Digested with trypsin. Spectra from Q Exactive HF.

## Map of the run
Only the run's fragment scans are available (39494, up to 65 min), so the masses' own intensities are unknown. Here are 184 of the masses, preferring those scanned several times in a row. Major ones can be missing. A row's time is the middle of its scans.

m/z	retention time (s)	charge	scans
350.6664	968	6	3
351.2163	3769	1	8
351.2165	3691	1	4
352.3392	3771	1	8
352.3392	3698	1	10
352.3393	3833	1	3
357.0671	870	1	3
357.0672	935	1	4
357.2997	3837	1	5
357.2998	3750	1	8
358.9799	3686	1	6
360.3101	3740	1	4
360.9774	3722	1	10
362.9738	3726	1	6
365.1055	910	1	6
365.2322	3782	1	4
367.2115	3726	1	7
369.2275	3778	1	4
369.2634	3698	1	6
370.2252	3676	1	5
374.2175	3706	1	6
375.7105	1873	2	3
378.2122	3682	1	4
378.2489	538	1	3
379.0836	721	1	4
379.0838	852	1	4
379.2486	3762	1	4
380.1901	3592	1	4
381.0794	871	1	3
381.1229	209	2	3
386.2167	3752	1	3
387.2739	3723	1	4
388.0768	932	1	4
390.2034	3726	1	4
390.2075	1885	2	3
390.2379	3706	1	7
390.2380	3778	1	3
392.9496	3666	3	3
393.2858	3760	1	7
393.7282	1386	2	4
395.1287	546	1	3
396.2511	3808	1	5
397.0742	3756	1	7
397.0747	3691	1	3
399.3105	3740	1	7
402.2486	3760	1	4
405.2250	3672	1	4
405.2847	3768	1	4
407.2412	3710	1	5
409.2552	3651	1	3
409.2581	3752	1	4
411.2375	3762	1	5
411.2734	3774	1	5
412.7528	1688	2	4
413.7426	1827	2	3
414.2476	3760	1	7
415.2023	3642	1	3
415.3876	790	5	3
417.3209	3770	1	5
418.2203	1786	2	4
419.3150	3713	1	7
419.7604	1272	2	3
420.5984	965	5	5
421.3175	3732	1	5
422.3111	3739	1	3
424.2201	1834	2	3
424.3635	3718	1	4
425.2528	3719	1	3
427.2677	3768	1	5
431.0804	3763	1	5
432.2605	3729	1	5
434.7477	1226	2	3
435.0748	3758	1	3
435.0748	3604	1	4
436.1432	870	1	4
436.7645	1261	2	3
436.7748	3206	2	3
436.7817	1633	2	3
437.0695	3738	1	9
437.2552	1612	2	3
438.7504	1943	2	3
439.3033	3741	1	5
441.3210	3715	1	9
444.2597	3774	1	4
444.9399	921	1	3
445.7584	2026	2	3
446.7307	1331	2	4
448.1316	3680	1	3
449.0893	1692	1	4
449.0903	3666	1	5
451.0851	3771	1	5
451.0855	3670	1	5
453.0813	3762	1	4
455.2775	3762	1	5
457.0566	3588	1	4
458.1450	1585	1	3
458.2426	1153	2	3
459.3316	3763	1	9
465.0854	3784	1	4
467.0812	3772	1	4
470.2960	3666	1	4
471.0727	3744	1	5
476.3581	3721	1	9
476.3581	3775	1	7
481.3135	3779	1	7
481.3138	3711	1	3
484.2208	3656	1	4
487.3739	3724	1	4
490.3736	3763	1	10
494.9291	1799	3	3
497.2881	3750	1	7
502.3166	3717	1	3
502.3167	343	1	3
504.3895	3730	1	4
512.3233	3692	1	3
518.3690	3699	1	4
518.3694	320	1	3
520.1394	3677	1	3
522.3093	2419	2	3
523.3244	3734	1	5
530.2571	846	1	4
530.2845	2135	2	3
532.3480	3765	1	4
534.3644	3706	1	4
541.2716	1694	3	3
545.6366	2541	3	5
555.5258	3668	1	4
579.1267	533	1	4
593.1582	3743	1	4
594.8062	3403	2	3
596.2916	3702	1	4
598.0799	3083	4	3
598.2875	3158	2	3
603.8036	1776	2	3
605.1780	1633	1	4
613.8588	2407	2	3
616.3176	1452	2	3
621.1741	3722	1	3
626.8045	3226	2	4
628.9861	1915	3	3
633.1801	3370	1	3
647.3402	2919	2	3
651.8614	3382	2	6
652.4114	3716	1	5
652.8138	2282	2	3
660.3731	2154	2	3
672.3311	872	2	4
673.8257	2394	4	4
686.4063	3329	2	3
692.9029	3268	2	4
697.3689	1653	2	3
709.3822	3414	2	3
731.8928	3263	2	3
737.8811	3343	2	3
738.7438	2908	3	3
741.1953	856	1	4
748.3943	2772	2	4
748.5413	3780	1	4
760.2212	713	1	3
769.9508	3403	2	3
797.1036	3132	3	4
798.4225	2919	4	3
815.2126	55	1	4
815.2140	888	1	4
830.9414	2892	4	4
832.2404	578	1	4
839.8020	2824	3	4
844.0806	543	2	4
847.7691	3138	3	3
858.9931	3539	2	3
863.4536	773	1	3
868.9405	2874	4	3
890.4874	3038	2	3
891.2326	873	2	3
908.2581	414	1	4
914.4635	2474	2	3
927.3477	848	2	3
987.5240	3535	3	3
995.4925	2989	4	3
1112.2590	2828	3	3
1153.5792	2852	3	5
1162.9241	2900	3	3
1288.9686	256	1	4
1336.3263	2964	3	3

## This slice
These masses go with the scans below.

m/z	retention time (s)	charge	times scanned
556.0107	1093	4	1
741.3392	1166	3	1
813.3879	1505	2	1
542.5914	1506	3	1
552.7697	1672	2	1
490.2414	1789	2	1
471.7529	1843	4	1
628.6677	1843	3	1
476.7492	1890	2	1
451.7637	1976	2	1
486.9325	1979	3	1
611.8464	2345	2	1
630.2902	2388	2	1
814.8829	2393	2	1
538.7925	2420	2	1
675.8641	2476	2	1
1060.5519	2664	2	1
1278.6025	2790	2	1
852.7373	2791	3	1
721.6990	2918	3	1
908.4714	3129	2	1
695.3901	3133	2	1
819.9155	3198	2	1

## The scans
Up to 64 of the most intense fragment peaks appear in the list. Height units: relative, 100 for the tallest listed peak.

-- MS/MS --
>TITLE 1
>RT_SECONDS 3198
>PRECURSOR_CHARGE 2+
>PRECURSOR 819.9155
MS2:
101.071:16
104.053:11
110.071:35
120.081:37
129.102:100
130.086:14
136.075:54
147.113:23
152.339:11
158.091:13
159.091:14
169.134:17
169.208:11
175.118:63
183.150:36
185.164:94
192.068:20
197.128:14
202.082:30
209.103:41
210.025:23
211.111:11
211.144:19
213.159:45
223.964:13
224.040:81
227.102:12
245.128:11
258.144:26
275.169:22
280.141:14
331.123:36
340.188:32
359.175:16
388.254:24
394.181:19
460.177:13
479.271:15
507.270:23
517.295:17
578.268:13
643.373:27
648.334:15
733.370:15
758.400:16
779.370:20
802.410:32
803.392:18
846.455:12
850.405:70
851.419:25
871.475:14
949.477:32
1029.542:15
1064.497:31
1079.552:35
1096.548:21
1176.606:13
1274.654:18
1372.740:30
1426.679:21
ID: LVSNEFVAMMELQK
Assignment confidence: 99%
Peak labels: {"129.10": "y1-H2O", "185.16": "a2", "850.41": "y7", "213.16": "b2", "120.08": "imm F", "331.12": "int(SNE)", "949.48": "y8", "258.14": "y2-NH3", "388.25": "y3", "147.11": "y1", "275.17": "y2", "1096.55": "y9", "1426.68": "y12", "779.37": "y6", "517.30": "y4", "101.07": "imm Q", "648.33": "y5", "130.09": "y1-NH3", "104.05": "imm M"}

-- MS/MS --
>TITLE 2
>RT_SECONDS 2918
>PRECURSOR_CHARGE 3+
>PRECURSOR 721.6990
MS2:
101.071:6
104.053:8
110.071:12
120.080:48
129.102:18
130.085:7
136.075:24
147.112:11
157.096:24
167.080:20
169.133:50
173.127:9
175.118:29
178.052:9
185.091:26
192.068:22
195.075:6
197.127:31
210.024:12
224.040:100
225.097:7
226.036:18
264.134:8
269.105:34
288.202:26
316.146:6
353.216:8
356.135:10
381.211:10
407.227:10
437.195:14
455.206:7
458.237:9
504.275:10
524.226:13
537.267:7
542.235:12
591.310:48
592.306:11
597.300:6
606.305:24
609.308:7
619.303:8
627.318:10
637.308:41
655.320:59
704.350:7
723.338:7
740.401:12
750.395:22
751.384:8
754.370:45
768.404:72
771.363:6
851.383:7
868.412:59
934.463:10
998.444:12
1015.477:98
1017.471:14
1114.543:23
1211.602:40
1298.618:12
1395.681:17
ID: MHSVSLIPSPVFNYSSELR
Assignment confidence: 99%
Peak labels: {"1015.48": "y8", "768.40": "b7", "655.32": "b6", "868.41": "y7", "169.13": "int(PV-CO)", "591.31": "y5", "120.08": "imm F", "754.37": "y6", "637.31": "b6-H2O", "1211.60": "y10", "269.11": "b2", "197.13": "int(PV)", "175.12": "y1", "288.20": "y2", "185.09": "int(PS)", "157.10": "int(PS-CO)", "606.31": "y10(2+)", "136.08": "imm Y", "1114.54": "y9", "750.40": "b7-H2O", "167.08": "int(PS-H2O)", "1395.68": "y12", "437.20": "b4-H2O", "524.23": "b5-H2O", "110.07": "imm H", "998.44": "y8-NH3", "542.24": "b5", "1298.62": "y11", "381.21": "int(PSPV)", "504.28": "y4", "356.14": "b3", "458.24": "int(PVFN)", "104.05": "imm M", "225.10": "int(HS)", "455.21": "b4", "851.38": "y7-NH3", "597.30": "y10-H2O(2+)"}

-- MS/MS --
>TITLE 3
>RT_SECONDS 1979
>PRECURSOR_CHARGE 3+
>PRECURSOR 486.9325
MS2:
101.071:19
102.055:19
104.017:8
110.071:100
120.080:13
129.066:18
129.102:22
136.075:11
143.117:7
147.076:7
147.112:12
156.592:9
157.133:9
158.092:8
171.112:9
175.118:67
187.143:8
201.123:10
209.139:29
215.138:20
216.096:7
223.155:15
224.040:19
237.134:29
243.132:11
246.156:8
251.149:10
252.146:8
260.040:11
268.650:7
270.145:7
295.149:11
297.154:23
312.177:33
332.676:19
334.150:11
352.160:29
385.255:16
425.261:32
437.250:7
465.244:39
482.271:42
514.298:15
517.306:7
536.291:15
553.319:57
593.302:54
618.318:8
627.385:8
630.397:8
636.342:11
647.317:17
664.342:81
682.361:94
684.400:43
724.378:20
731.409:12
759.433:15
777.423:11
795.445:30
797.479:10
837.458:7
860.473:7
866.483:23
ID: HVDLQALEQIHR
Assignment confidence: 99%
Peak labels: {"110.07": "imm H", "682.36": "y5", "664.34": "b6", "175.12": "y1", "553.32": "y4", "593.30": "b5", "465.24": "b4", "312.18": "y2", "425.26": "y3", "795.45": "y6", "237.13": "b2", "209.14": "a2", "352.16": "b3", "297.15": "b5(2+)", "866.48": "y7", "215.14": "int(LE-CO)", "102.06": "imm E", "101.07": "imm Q", "332.68": "b6(2+)", "647.32": "b6-NH3", "223.16": "int(IH-CO)", "536.29": "y4-NH3", "243.13": "int(LE)", "636.34": "a6", "777.42": "b7", "334.15": "b3-H2O", "295.15": "y2-NH3", "251.15": "int(IH)", "156.59": "y2(2+)", "158.09": "y1-NH3", "268.65": "y4-NH3(2+)", "437.25": "a4"}

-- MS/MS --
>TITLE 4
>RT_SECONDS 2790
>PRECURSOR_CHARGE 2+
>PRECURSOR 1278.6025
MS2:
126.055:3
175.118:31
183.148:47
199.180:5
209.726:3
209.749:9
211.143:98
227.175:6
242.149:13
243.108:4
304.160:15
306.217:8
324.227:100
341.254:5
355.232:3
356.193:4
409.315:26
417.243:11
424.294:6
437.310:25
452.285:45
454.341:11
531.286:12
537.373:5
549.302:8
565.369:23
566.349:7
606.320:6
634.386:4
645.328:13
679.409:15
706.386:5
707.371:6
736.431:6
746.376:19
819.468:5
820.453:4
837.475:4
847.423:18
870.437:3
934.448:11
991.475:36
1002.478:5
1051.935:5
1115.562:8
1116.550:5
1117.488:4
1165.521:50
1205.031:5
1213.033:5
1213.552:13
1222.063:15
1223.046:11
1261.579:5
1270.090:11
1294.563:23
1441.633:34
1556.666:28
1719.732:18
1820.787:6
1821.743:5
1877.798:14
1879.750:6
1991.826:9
ID: IPLLQNGTYDFEC[+71.0371]GSTTNNLER
Assignment confidence: 90%
Peak labels: {"324.23": "b3", "211.14": "b2", "1165.52": "y10", "183.15": "a2", "452.29": "int(PLLQ)", "991.48": "y9", "1441.63": "y12", "175.12": "y1", "1556.67": "y13", "409.32": "a4", "437.31": "b4", "565.37": "b5", "1294.56": "y11", "746.38": "y6", "1719.73": "y14", "847.42": "y7", "1222.06": "y21(2+)", "304.16": "y2", "679.41": "b6", "1877.80": "y16", "645.33": "y5", "1213.55": "y21-NH3(2+)", "242.15": "int(LQ)", "531.29": "y4", "1270.09": "prec-NH3(2+)", "934.45": "y8", "417.24": "y3", "1991.83": "y17", "306.22": "b3-H2O", "1115.56": "b10", "227.18": "int(LL)", "736.43": "b7", "819.47": "b8-H2O", "1051.94": "y18-NH3(2+)", "199.18": "int(LL-CO)", "537.37": "a5", "243.11": "int(QN)", "837.48": "b8", "820.45": "b8-NH3", "356.19": "int(LQN)", "355.23": "int(LLQ)"}

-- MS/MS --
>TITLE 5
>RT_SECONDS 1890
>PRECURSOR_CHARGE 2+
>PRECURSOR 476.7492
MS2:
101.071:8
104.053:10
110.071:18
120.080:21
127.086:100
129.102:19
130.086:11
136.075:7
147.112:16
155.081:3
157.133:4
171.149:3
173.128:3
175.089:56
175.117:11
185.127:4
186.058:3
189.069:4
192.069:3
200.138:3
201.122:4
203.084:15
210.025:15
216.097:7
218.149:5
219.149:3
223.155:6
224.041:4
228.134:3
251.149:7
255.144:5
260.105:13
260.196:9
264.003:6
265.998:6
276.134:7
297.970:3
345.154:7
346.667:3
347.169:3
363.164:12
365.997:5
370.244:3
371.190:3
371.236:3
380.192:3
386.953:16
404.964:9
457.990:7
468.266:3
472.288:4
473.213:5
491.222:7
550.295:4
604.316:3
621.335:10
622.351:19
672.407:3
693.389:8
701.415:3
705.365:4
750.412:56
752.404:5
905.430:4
ID: AMGAFSQIK
Assignment confidence: 99%
Peak labels: {"175.09": "a2", "750.41": "y7", "120.08": "imm F", "129.10": "y1-H2O", "622.35": "y5", "147.11": "y1", "203.08": "b2", "260.11": "b3", "363.16": "int(FSQ)", "130.09": "y1-NH3", "104.05": "imm M", "260.20": "y2", "101.07": "imm Q", "693.39": "y6", "345.15": "int(FSQ-H2O)", "276.13": "int(GAF)", "370.24": "y3-H2O"}

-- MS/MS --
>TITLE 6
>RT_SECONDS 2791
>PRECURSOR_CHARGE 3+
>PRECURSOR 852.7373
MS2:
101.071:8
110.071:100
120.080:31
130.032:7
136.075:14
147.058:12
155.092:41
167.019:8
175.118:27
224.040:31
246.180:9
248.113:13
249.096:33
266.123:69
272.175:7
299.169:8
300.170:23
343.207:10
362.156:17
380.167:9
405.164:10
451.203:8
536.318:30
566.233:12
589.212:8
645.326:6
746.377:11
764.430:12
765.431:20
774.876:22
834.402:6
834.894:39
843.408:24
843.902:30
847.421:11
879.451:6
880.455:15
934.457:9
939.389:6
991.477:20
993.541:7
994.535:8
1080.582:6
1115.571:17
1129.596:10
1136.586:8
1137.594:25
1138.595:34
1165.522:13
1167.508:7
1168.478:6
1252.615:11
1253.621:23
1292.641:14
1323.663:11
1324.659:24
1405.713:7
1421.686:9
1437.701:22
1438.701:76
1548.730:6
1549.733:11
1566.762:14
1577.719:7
The same neutral mass as scan 4, at another charge and at about the same time. Shared peaks include that scan's b10, y1, y5, y6, y7, y8, y9 and y10.
ID: IPLLQNGTYDFEC[+71.0371]GSTTNNLER
Assignment confidence: 90%
Peak labels: {"120.08": "imm F", "175.12": "y1", "991.48": "y9", "1115.57": "b10", "136.08": "imm Y", "1165.52": "y10", "746.38": "y6", "847.42": "y7", "934.46": "y8", "101.07": "imm Q", "645.33": "y5"}
Likely co-fragmented peptide: HQNADGSIDLDTLFR (2+, m/z 851.41): b2 266.12, b3 380.17, b4 451.20, y4 536.32, b5 566.23, y6 764.43, y7 879.45, y10 1136.59

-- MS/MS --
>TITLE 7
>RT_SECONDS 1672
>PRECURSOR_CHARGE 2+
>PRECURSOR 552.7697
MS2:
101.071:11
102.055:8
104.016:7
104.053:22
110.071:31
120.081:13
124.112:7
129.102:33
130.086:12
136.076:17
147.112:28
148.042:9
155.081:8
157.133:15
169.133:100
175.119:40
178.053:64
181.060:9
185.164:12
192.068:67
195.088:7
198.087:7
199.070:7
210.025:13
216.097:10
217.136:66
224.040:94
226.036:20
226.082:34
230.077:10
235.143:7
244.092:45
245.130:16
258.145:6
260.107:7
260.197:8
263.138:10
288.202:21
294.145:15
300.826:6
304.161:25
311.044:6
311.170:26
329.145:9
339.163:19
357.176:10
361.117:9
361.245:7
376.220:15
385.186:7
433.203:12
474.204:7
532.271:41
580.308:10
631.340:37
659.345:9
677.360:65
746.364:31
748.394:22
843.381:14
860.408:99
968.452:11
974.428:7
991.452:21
ID: LMNDVVEER
Assignment confidence: 99%
Peak labels: {"860.41": "y7", "217.14": "a2", "532.27": "y4", "175.12": "y1", "631.34": "y5", "746.36": "y6", "304.16": "y2", "104.05": "imm M", "991.45": "y8", "245.13": "b2", "843.38": "y7-NH3", "433.20": "y3", "361.12": "int(MND)", "329.15": "int(NDV)", "102.06": "imm E", "974.43": "y8-NH3", "474.20": "b4"}
Likely co-fragmented peptide: ENIAPGFTQK (2+, m/z 552.79): y1 147.11, b2 244.09, b3 357.18, y3 376.22, y5 580.31, y6 677.36, y7 748.39

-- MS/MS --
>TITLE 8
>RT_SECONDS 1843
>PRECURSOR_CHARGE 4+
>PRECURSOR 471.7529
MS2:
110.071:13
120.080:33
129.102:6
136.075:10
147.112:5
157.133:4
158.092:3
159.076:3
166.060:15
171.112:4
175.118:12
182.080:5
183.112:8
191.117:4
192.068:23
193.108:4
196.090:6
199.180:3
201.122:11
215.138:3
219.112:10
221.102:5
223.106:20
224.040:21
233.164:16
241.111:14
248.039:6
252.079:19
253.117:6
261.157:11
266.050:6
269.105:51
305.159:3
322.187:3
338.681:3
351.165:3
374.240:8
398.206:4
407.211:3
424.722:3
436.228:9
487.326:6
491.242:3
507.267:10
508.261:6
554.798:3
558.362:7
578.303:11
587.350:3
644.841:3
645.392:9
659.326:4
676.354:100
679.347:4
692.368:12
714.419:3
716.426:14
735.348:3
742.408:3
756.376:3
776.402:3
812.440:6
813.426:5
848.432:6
ID: FLLASRPHGEPTAANFR
Assignment confidence: 99%
Peak labels: {"120.08": "imm F", "233.16": "a2", "110.07": "imm H", "175.12": "y1", "261.16": "b2", "578.30": "y5", "507.27": "y4", "436.23": "y3", "374.24": "b3", "679.35": "y6", "322.19": "y2", "644.84": "b12-H2O(2+)", "158.09": "y1-NH3", "305.16": "y2-NH3", "776.40": "y7", "554.80": "b10(2+)"}

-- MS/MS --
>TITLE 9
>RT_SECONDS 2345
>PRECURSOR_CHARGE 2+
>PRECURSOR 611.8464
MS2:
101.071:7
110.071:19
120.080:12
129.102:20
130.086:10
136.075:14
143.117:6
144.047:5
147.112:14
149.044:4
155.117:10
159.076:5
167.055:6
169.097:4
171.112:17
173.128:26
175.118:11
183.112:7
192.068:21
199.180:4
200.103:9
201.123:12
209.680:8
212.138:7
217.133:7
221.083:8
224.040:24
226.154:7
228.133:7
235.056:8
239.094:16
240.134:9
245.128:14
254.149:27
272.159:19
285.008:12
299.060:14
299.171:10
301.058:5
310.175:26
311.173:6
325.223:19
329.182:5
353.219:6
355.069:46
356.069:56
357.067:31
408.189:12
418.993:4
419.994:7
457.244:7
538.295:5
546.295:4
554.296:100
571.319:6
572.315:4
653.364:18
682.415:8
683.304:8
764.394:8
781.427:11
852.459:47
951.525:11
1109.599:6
ID: LGTVAQVPFYK
Assignment confidence: 99%
Peak labels: {"554.30": "y4", "852.46": "y7", "254.15": "b3-H2O", "310.18": "y2", "173.13": "int(TV-CO)", "129.10": "y1-H2O", "272.16": "b3", "653.36": "y5", "171.11": "b2", "147.11": "y1", "245.13": "int(PF)", "136.08": "imm Y", "120.08": "imm F", "201.12": "int(TV)", "408.19": "int(PFY)", "781.43": "y6", "951.53": "y8", "299.17": "int(VAQ)", "130.09": "y1-NH3", "200.10": "int(AQ)", "764.39": "y6-NH3", "457.24": "y3", "101.07": "imm Q", "217.13": "int(PF-CO)", "228.13": "int(QV)", "183.11": "int(TV-H2O)", "353.22": "b4-H2O", "143.12": "a2", "1109.60": "y10", "159.08": "int(GT)", "329.18": "int(GTVA)", "546.30": "y10-H2O(2+)"}

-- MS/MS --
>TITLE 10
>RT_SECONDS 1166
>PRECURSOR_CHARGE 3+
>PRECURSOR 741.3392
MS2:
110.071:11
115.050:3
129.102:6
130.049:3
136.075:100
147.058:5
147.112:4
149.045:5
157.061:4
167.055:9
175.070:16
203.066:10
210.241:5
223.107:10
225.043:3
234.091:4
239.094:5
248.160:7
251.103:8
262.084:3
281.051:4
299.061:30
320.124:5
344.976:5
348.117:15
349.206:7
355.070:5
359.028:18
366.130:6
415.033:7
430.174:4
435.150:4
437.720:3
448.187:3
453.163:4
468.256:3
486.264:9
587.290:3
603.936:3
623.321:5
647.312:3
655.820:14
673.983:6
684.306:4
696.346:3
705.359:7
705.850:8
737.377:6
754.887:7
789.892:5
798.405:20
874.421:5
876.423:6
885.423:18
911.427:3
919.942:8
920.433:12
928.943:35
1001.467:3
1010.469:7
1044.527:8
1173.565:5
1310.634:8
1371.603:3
ID: N[+0.9840]SYSC[+71.0371]SVVHEGLHNHHTTK
Assignment confidence: 90%
Peak labels: {"136.08": "imm Y", "928.94": "y16(2+)", "798.41": "y14(2+)", "885.42": "y15(2+)", "175.07": "a2", "348.12": "b3-H2O", "655.82": "y11(2+)", "920.43": "y16-NH3(2+)", "110.07": "imm H", "223.11": "int(SY-CO)", "203.07": "b2", "486.26": "y4", "919.94": "y16-H2O(2+)", "1044.53": "y9", "251.10": "int(SY)", "1310.63": "y11", "705.36": "y12(2+)", "1010.47": "y17(2+)", "349.21": "y3", "754.89": "y13(2+)", "248.16": "y2", "129.10": "y1-H2O", "366.13": "b3", "876.42": "y15-H2O(2+)", "737.38": "y6", "673.98": "y17(3+)", "623.32": "y5", "1173.57": "y10", "874.42": "y7", "789.89": "y14-NH3(2+)", "147.11": "y1", "234.09": "int(SC[+71.0371]-CO)", "453.16": "b4", "435.15": "b4-H2O", "262.08": "int(SC[+71.0371])", "1001.47": "y17-H2O(2+)", "448.19": "int(SC[+71.0371]SV)", "587.29": "y10(2+)", "437.72": "y7(2+)", "696.35": "y12-H2O(2+)", "468.26": "y4-H2O", "647.31": "y11-NH3(2+)"}

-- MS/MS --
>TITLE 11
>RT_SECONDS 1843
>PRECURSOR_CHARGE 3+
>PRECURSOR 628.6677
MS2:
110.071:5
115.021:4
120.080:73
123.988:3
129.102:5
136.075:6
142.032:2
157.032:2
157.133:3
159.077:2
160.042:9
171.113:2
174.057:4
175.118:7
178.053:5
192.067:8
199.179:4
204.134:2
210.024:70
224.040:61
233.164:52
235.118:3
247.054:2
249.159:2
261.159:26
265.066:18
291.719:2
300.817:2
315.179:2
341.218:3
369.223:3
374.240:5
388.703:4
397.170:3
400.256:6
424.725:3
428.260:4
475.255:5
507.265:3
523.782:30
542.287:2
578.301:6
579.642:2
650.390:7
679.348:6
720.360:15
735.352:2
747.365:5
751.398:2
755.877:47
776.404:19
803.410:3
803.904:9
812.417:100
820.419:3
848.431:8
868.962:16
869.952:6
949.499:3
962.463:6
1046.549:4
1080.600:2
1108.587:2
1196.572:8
The same neutral mass as scan 8, at another charge and at about the same time. The peaks in common include scan 8's b2, b3, y1, y4, y5, y6 and y7.
ID: FLLASRPHGEPTAANFR
Assignment confidence: 99%
Peak labels: {"812.42": "y15(2+)", "120.08": "imm F", "233.16": "a2", "755.88": "y14(2+)", "261.16": "b2", "776.40": "y7", "868.96": "y16(2+)", "720.36": "y13(2+)", "803.90": "y15-NH3(2+)", "1196.57": "y11", "175.12": "y1", "578.30": "y5", "679.35": "y6", "962.46": "y9", "747.37": "y14-NH3(2+)", "110.07": "imm H", "374.24": "b3", "388.70": "y7(2+)", "428.26": "int(LASR)", "235.12": "int(PH)", "803.41": "y15-H2O(2+)", "507.27": "y4", "1108.59": "b10", "159.08": "int(AS)", "579.64": "y16(3+)", "315.18": "int(ASR)"}

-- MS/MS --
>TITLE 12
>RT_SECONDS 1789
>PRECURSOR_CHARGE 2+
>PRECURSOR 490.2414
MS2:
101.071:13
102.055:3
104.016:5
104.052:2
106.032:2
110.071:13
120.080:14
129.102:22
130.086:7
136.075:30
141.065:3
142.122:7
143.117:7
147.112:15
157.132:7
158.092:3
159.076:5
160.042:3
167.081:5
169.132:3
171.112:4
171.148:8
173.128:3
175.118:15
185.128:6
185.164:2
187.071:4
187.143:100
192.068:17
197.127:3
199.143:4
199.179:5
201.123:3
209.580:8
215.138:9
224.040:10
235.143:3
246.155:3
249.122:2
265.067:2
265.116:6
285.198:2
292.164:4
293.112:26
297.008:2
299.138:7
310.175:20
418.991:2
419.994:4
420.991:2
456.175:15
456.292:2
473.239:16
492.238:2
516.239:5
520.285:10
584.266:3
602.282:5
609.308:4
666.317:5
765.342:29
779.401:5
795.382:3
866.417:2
ID: TIYEYYK
Assignment confidence: 99%
Peak labels: {"187.14": "a2", "136.08": "imm Y", "765.34": "y5", "293.11": "int(YE)", "129.10": "y1-H2O", "310.18": "y2", "473.24": "y3", "147.11": "y1", "456.18": "int(YEY)", "215.14": "b2", "130.09": "y1-NH3", "265.12": "int(YE-CO)", "602.28": "y4", "292.16": "y2-H2O", "102.06": "imm E", "197.13": "b2-H2O", "584.27": "y4-H2O"}

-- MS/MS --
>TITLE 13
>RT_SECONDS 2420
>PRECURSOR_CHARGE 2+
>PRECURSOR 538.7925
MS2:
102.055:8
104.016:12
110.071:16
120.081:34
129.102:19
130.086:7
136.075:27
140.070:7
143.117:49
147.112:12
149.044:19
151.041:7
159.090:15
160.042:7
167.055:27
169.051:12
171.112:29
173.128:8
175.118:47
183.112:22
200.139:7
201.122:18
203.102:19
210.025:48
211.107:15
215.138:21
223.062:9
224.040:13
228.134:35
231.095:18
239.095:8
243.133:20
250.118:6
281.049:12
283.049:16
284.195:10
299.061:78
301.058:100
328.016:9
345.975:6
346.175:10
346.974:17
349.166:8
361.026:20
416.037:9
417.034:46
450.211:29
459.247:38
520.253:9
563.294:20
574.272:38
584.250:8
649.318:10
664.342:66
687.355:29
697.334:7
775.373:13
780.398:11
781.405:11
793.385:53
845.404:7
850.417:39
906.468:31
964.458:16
ID: GILETITC[+71.0371]R
Assignment confidence: 90%
Peak labels: {"664.34": "y5", "793.39": "y6", "143.12": "a2", "175.12": "y1", "906.47": "y7", "171.11": "b2", "450.21": "y3", "563.29": "y4", "775.37": "y6-H2O", "284.20": "b3", "102.06": "imm E", "349.17": "y2"}

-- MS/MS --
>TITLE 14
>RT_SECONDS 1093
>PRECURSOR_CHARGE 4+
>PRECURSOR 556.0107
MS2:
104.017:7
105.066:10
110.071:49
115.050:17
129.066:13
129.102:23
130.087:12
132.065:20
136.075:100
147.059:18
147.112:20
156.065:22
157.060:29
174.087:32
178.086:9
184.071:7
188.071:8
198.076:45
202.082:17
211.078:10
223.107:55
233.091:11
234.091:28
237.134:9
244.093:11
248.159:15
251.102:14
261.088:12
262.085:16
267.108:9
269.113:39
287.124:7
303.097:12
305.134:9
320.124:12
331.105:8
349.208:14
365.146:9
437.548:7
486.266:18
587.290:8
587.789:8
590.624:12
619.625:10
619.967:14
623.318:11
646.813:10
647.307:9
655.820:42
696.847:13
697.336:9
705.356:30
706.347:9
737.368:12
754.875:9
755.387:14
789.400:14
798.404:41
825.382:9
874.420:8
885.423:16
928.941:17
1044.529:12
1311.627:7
Compared with scan 10, the neutral mass is about 0.98 Da lighter. Recurring here: scan 10's y7, y9, y10(2+), y11(2+), y12(2+), y14(2+), y15(2+) and y16(2+). Moved by the same mass: scan 10's b2 to 202.08, b3 to 365.15.
ID: NSYSC[+71.0371]SVVHEGLHNHHTTK
Assignment confidence: 90%
Peak labels: {"136.08": "imm Y", "223.11": "int(SY-CO)", "110.07": "imm H", "655.82": "y11(2+)", "798.40": "y14(2+)", "174.09": "a2", "705.36": "y12(2+)", "234.09": "int(SC[+71.0371]-CO)", "129.10": "y1-H2O", "147.11": "y1", "486.27": "y4", "202.08": "b2", "928.94": "y16(2+)", "885.42": "y15(2+)", "262.09": "int(SC[+71.0371])", "248.16": "y2", "349.21": "y3", "789.40": "y14-H2O(2+)", "251.10": "int(SY)", "696.85": "y12-NH3(2+)", "590.62": "y15(3+)", "1044.53": "y9", "737.37": "y6", "130.09": "y1-NH3", "233.09": "int(SY-H2O)", "623.32": "y5", "619.63": "y16(3+)", "646.81": "y11-H2O(2+)", "365.15": "b3", "237.13": "int(VH)", "267.11": "int(HE)", "647.31": "y11-NH3(2+)", "874.42": "y7", "587.79": "y10(2+)+i", "587.29": "y10(2+)", "437.55": "y11(3+)", "184.07": "b2-H2O"}

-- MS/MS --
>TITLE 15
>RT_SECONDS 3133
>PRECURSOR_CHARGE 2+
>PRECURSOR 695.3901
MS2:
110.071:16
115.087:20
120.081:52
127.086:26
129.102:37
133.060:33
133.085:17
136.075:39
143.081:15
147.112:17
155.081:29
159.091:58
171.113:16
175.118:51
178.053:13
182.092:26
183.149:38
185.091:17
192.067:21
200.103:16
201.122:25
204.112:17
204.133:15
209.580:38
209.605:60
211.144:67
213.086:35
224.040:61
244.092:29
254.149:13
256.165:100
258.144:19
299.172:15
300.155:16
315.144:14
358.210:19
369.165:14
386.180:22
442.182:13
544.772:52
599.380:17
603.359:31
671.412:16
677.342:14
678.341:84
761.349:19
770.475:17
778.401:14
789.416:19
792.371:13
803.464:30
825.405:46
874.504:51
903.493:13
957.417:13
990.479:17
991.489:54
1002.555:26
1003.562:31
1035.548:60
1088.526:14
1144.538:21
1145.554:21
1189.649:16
ID: AAIVPLFPVYDGK
Assignment confidence: 85%
Peak labels: {"256.17": "b3", "678.34": "y6", "1035.55": "y9", "120.08": "imm F", "825.41": "y7", "136.08": "imm Y", "129.10": "y1-H2O", "115.09": "a2", "358.21": "int(PLF)", "147.11": "y1", "143.08": "b2", "204.13": "y2"}

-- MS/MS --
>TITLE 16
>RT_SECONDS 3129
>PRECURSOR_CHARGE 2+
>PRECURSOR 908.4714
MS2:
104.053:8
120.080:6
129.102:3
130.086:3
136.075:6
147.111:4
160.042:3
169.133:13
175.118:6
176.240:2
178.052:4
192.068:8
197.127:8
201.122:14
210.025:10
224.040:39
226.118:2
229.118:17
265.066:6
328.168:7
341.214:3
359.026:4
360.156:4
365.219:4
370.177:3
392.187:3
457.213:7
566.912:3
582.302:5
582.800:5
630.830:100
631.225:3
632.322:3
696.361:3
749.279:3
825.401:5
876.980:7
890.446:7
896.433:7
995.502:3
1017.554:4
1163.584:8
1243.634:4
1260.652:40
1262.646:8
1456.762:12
ID: DLMPVPPAVAEYSTGLR
Assignment confidence: 99%
Peak labels: {"630.83": "y12(2+)", "1260.65": "y12", "229.12": "b2", "201.12": "a2", "169.13": "int(PV-CO)", "1456.76": "y14", "1163.58": "y11", "104.05": "imm M", "197.13": "int(PV)", "328.17": "int(MPV)", "457.21": "b4", "896.43": "y8", "136.08": "imm Y", "175.12": "y1", "582.80": "y11(2+)+i", "825.40": "y7", "582.30": "y11(2+)", "360.16": "b3", "1243.63": "y12-NH3", "995.50": "y9", "696.36": "y6"}

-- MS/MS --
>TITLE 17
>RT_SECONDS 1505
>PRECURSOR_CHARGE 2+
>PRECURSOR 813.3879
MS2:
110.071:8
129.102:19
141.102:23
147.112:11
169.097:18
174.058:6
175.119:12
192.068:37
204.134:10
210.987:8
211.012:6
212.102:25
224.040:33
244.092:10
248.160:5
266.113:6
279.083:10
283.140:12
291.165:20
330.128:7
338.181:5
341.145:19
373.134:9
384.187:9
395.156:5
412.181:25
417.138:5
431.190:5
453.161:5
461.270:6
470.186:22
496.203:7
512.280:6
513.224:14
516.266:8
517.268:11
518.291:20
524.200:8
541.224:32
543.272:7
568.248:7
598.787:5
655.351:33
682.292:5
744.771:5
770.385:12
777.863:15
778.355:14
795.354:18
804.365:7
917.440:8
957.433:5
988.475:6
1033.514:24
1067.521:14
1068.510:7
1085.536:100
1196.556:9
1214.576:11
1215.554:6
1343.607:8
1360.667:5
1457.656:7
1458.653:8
ID: APNEEPAFDHGGISGK
Assignment confidence: 90%
Peak labels: {"1085.54": "y11", "655.35": "y7", "541.22": "b5", "212.10": "int(PN)", "412.18": "b4", "141.10": "a2", "470.19": "int(PNEE)", "518.29": "y6", "291.17": "y3", "129.10": "y1-H2O", "341.15": "int(PNE)", "169.10": "b2", "777.86": "y15(2+)", "1067.52": "y11-H2O", "770.39": "y8", "283.14": "b3", "147.11": "y1", "1214.58": "y12", "204.13": "y2", "244.09": "int(NE)", "384.19": "a4", "1196.56": "y12-H2O", "373.13": "int(NEE)", "917.44": "y9", "110.07": "imm H", "1343.61": "y13", "1458.65": "y14+i", "524.20": "b5-NH3", "543.27": "y11(2+)", "568.25": "int(PAFDH)", "1457.66": "y14", "1068.51": "y11-NH3", "804.37": "prec-H2O(2+)", "461.27": "y5", "988.48": "y10", "266.11": "b3-NH3", "598.79": "y12-H2O(2+)", "395.16": "b4-NH3", "431.19": "int(PAFD)"}

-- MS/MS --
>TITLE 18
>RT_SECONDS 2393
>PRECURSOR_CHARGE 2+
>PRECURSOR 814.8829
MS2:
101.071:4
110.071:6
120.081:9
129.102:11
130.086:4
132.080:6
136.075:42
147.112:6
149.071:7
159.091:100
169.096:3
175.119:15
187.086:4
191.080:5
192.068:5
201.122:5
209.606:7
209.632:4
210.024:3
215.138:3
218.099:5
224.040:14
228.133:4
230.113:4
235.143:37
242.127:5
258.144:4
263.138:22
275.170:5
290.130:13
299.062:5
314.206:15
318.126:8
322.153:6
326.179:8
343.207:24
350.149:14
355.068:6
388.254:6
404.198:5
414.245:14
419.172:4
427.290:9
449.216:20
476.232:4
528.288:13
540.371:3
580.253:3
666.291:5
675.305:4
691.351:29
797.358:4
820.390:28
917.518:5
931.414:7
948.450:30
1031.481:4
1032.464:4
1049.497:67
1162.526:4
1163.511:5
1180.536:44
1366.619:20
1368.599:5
ID: VYWMTQEYNAPAR
Assignment confidence: 99%
Peak labels: {"159.09": "imm W", "1049.50": "y9", "1180.54": "y10", "136.08": "imm Y", "235.14": "a2", "948.45": "y8", "691.35": "y6", "820.39": "y7", "343.21": "y3", "263.14": "b2", "1366.62": "y11", "449.22": "b3", "175.12": "y1", "414.25": "y4", "350.15": "int(YW)", "290.13": "int(WM-CO)", "528.29": "y5", "318.13": "int(WM)", "326.18": "y3-NH3", "931.41": "y8-NH3", "322.15": "int(YW-CO)", "1163.51": "y10-NH3", "1032.46": "y9-NH3", "101.07": "imm Q", "1162.53": "y10-H2O", "675.31": "y11-NH3(2+)", "1031.48": "y9-H2O", "230.11": "int(TQ)", "419.17": "int(WMT)", "169.10": "int(AP)", "580.25": "b4"}

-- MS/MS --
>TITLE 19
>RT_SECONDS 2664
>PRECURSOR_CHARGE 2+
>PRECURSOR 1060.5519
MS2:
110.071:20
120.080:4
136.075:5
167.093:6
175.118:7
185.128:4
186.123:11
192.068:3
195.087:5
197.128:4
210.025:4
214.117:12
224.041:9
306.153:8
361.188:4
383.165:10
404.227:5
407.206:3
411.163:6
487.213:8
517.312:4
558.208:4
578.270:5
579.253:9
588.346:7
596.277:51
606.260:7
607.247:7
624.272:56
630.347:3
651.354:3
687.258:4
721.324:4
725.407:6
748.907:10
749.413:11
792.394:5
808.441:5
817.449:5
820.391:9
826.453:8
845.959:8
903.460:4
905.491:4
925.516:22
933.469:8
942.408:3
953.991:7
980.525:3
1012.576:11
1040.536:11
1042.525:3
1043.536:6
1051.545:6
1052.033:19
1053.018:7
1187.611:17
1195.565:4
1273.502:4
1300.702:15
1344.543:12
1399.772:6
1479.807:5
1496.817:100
ID: unidentified

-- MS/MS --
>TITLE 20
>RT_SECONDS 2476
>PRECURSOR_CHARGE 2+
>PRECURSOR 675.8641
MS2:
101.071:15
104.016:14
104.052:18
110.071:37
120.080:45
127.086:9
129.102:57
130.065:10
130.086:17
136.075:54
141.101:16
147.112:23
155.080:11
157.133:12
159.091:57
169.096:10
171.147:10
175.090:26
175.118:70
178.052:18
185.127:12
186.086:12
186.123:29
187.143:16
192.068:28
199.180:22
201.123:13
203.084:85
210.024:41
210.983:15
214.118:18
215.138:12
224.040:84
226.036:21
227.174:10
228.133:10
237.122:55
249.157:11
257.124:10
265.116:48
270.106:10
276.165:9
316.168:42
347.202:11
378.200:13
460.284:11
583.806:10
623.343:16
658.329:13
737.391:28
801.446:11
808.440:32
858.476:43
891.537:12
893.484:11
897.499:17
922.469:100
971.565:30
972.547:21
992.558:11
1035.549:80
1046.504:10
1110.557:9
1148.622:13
ID: MAILNANYIATR
Assignment confidence: 99%
Peak labels: {"922.47": "y8", "203.08": "b2", "1035.55": "y9", "175.12": "y1", "136.08": "imm Y", "316.17": "b3", "737.39": "y6", "175.09": "a2", "104.05": "imm M", "623.34": "y5", "347.20": "y3", "460.28": "y4", "276.17": "y2"}

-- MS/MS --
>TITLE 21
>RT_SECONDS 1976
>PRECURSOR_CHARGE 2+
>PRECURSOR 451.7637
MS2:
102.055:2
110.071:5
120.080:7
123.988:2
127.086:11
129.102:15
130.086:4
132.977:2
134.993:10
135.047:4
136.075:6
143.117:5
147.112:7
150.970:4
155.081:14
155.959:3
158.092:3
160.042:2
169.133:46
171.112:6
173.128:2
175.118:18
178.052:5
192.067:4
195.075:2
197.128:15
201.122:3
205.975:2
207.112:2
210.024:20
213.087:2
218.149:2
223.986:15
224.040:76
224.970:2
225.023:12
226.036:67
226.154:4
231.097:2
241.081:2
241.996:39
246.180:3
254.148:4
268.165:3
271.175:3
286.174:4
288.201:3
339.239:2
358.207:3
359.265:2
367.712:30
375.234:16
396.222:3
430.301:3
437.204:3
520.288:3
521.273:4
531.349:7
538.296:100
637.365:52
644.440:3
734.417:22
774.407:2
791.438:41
ID: EEITALVK
Assignment confidence: 90%
Peak labels: {"129.10": "y1-H2O", "147.11": "y1", "531.35": "y5", "130.09": "y1-NH3", "246.18": "y2", "430.30": "y4", "644.44": "y6", "241.08": "b2-H2O", "231.10": "a2", "102.06": "a1", "359.27": "y3"}

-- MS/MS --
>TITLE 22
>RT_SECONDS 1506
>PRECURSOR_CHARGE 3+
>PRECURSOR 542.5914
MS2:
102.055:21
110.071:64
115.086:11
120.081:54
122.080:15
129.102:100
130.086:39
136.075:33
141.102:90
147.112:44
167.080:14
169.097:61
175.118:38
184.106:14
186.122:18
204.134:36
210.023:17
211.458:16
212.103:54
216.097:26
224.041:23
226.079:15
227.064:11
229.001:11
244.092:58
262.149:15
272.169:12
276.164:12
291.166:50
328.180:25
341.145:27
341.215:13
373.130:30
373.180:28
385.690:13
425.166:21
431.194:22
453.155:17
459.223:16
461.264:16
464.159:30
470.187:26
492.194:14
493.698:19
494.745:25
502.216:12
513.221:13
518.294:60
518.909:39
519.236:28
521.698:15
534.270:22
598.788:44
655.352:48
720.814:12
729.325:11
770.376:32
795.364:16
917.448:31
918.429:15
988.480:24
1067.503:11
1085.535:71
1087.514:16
The same neutral mass as scan 17, in a different charge state and at about the same time. Shared peaks include scan 17's y3, y5, y6, y7, y8, y9, y10 and y11.
ID: APNEEPAFDHGGISGK
Assignment confidence: 99%
Peak labels: {"129.10": "y1-H2O", "141.10": "a2", "1085.54": "y11", "110.07": "imm H", "169.10": "b2", "518.29": "y6", "244.09": "int(NE)", "212.10": "int(PN)", "120.08": "imm F", "291.17": "y3", "655.35": "y7", "598.79": "y12-H2O(2+)", "147.11": "y1", "130.09": "y1-NH3", "518.91": "y15(3+)", "204.13": "y2", "770.38": "y8", "917.45": "y9", "341.15": "int(PNE)", "216.10": "int(NE-CO)", "470.19": "int(PNEE)", "494.75": "y10(2+)", "328.18": "y7(2+)", "988.48": "y10", "431.19": "int(PAFD)", "534.27": "y11-H2O(2+)", "102.06": "imm E", "186.12": "y2-H2O", "461.26": "y5", "459.22": "y9(2+)", "184.11": "int(PN-CO)", "385.69": "y8(2+)", "720.81": "y14-NH3(2+)", "729.33": "y14(2+)"}

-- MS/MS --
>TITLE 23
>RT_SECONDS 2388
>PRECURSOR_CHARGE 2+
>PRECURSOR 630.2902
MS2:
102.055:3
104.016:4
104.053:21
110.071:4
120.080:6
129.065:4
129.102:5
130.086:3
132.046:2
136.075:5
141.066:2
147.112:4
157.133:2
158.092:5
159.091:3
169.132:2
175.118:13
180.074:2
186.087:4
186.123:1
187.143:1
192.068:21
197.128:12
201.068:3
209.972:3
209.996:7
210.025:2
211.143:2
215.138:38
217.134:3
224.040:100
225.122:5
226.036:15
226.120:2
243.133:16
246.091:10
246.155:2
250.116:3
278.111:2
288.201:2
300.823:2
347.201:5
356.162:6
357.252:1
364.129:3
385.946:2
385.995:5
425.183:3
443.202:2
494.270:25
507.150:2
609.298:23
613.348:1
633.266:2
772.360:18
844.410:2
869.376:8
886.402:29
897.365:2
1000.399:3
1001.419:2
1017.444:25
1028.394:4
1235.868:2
ID: ELMNYDFTAR
Assignment confidence: 99%
Peak labels: {"215.14": "a2", "886.40": "y7", "494.27": "y4", "1017.44": "y8", "609.30": "y5", "104.05": "imm M", "772.36": "y6", "243.13": "b2", "175.12": "y1", "246.09": "int(MN)", "869.38": "y7-NH3", "120.08": "imm F", "356.16": "b3-H2O", "136.08": "imm Y", "347.20": "y3", "158.09": "y1-NH3", "225.12": "b2-H2O", "102.06": "a1", "250.12": "int(NY-CO)", "246.16": "y2", "278.11": "int(NY)", "633.27": "b5-H2O"}

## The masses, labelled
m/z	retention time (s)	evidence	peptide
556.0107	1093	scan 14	NSYSC[+71.0371]SVVHEGLHNHHTTK
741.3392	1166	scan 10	N[+0.9840]SYSC[+71.0371]SVVHEGLHNHHTTK
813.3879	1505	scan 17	APNEEPAFDHGGISGK
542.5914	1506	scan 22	APNEEPAFDHGGISGK
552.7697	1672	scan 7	LMNDVVEER
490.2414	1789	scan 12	TIYEYYK
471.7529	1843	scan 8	FLLASRPHGEPTAANFR
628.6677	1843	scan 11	FLLASRPHGEPTAANFR
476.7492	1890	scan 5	AMGAFSQIK
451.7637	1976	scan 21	EEITALVK
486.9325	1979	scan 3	HVDLQALEQIHR
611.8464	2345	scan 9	LGTVAQVPFYK
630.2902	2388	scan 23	ELMNYDFTAR
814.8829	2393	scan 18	VYWMTQEYNAPAR
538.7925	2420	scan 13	GILETITC[+71.0371]R
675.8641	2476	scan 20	MAILNANYIATR
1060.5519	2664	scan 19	not assigned
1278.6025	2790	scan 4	IPLLQNGTYDFEC[+71.0371]GSTTNNLER
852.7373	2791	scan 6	IPLLQNGTYDFEC[+71.0371]GSTTNNLER
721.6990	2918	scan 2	MHSVSLIPSPVFNYSSELR
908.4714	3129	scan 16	DLMPVPPAVAEYSTGLR
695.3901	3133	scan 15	AAIVPLFPVYDGK
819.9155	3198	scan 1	LVSNEFVAMMELQK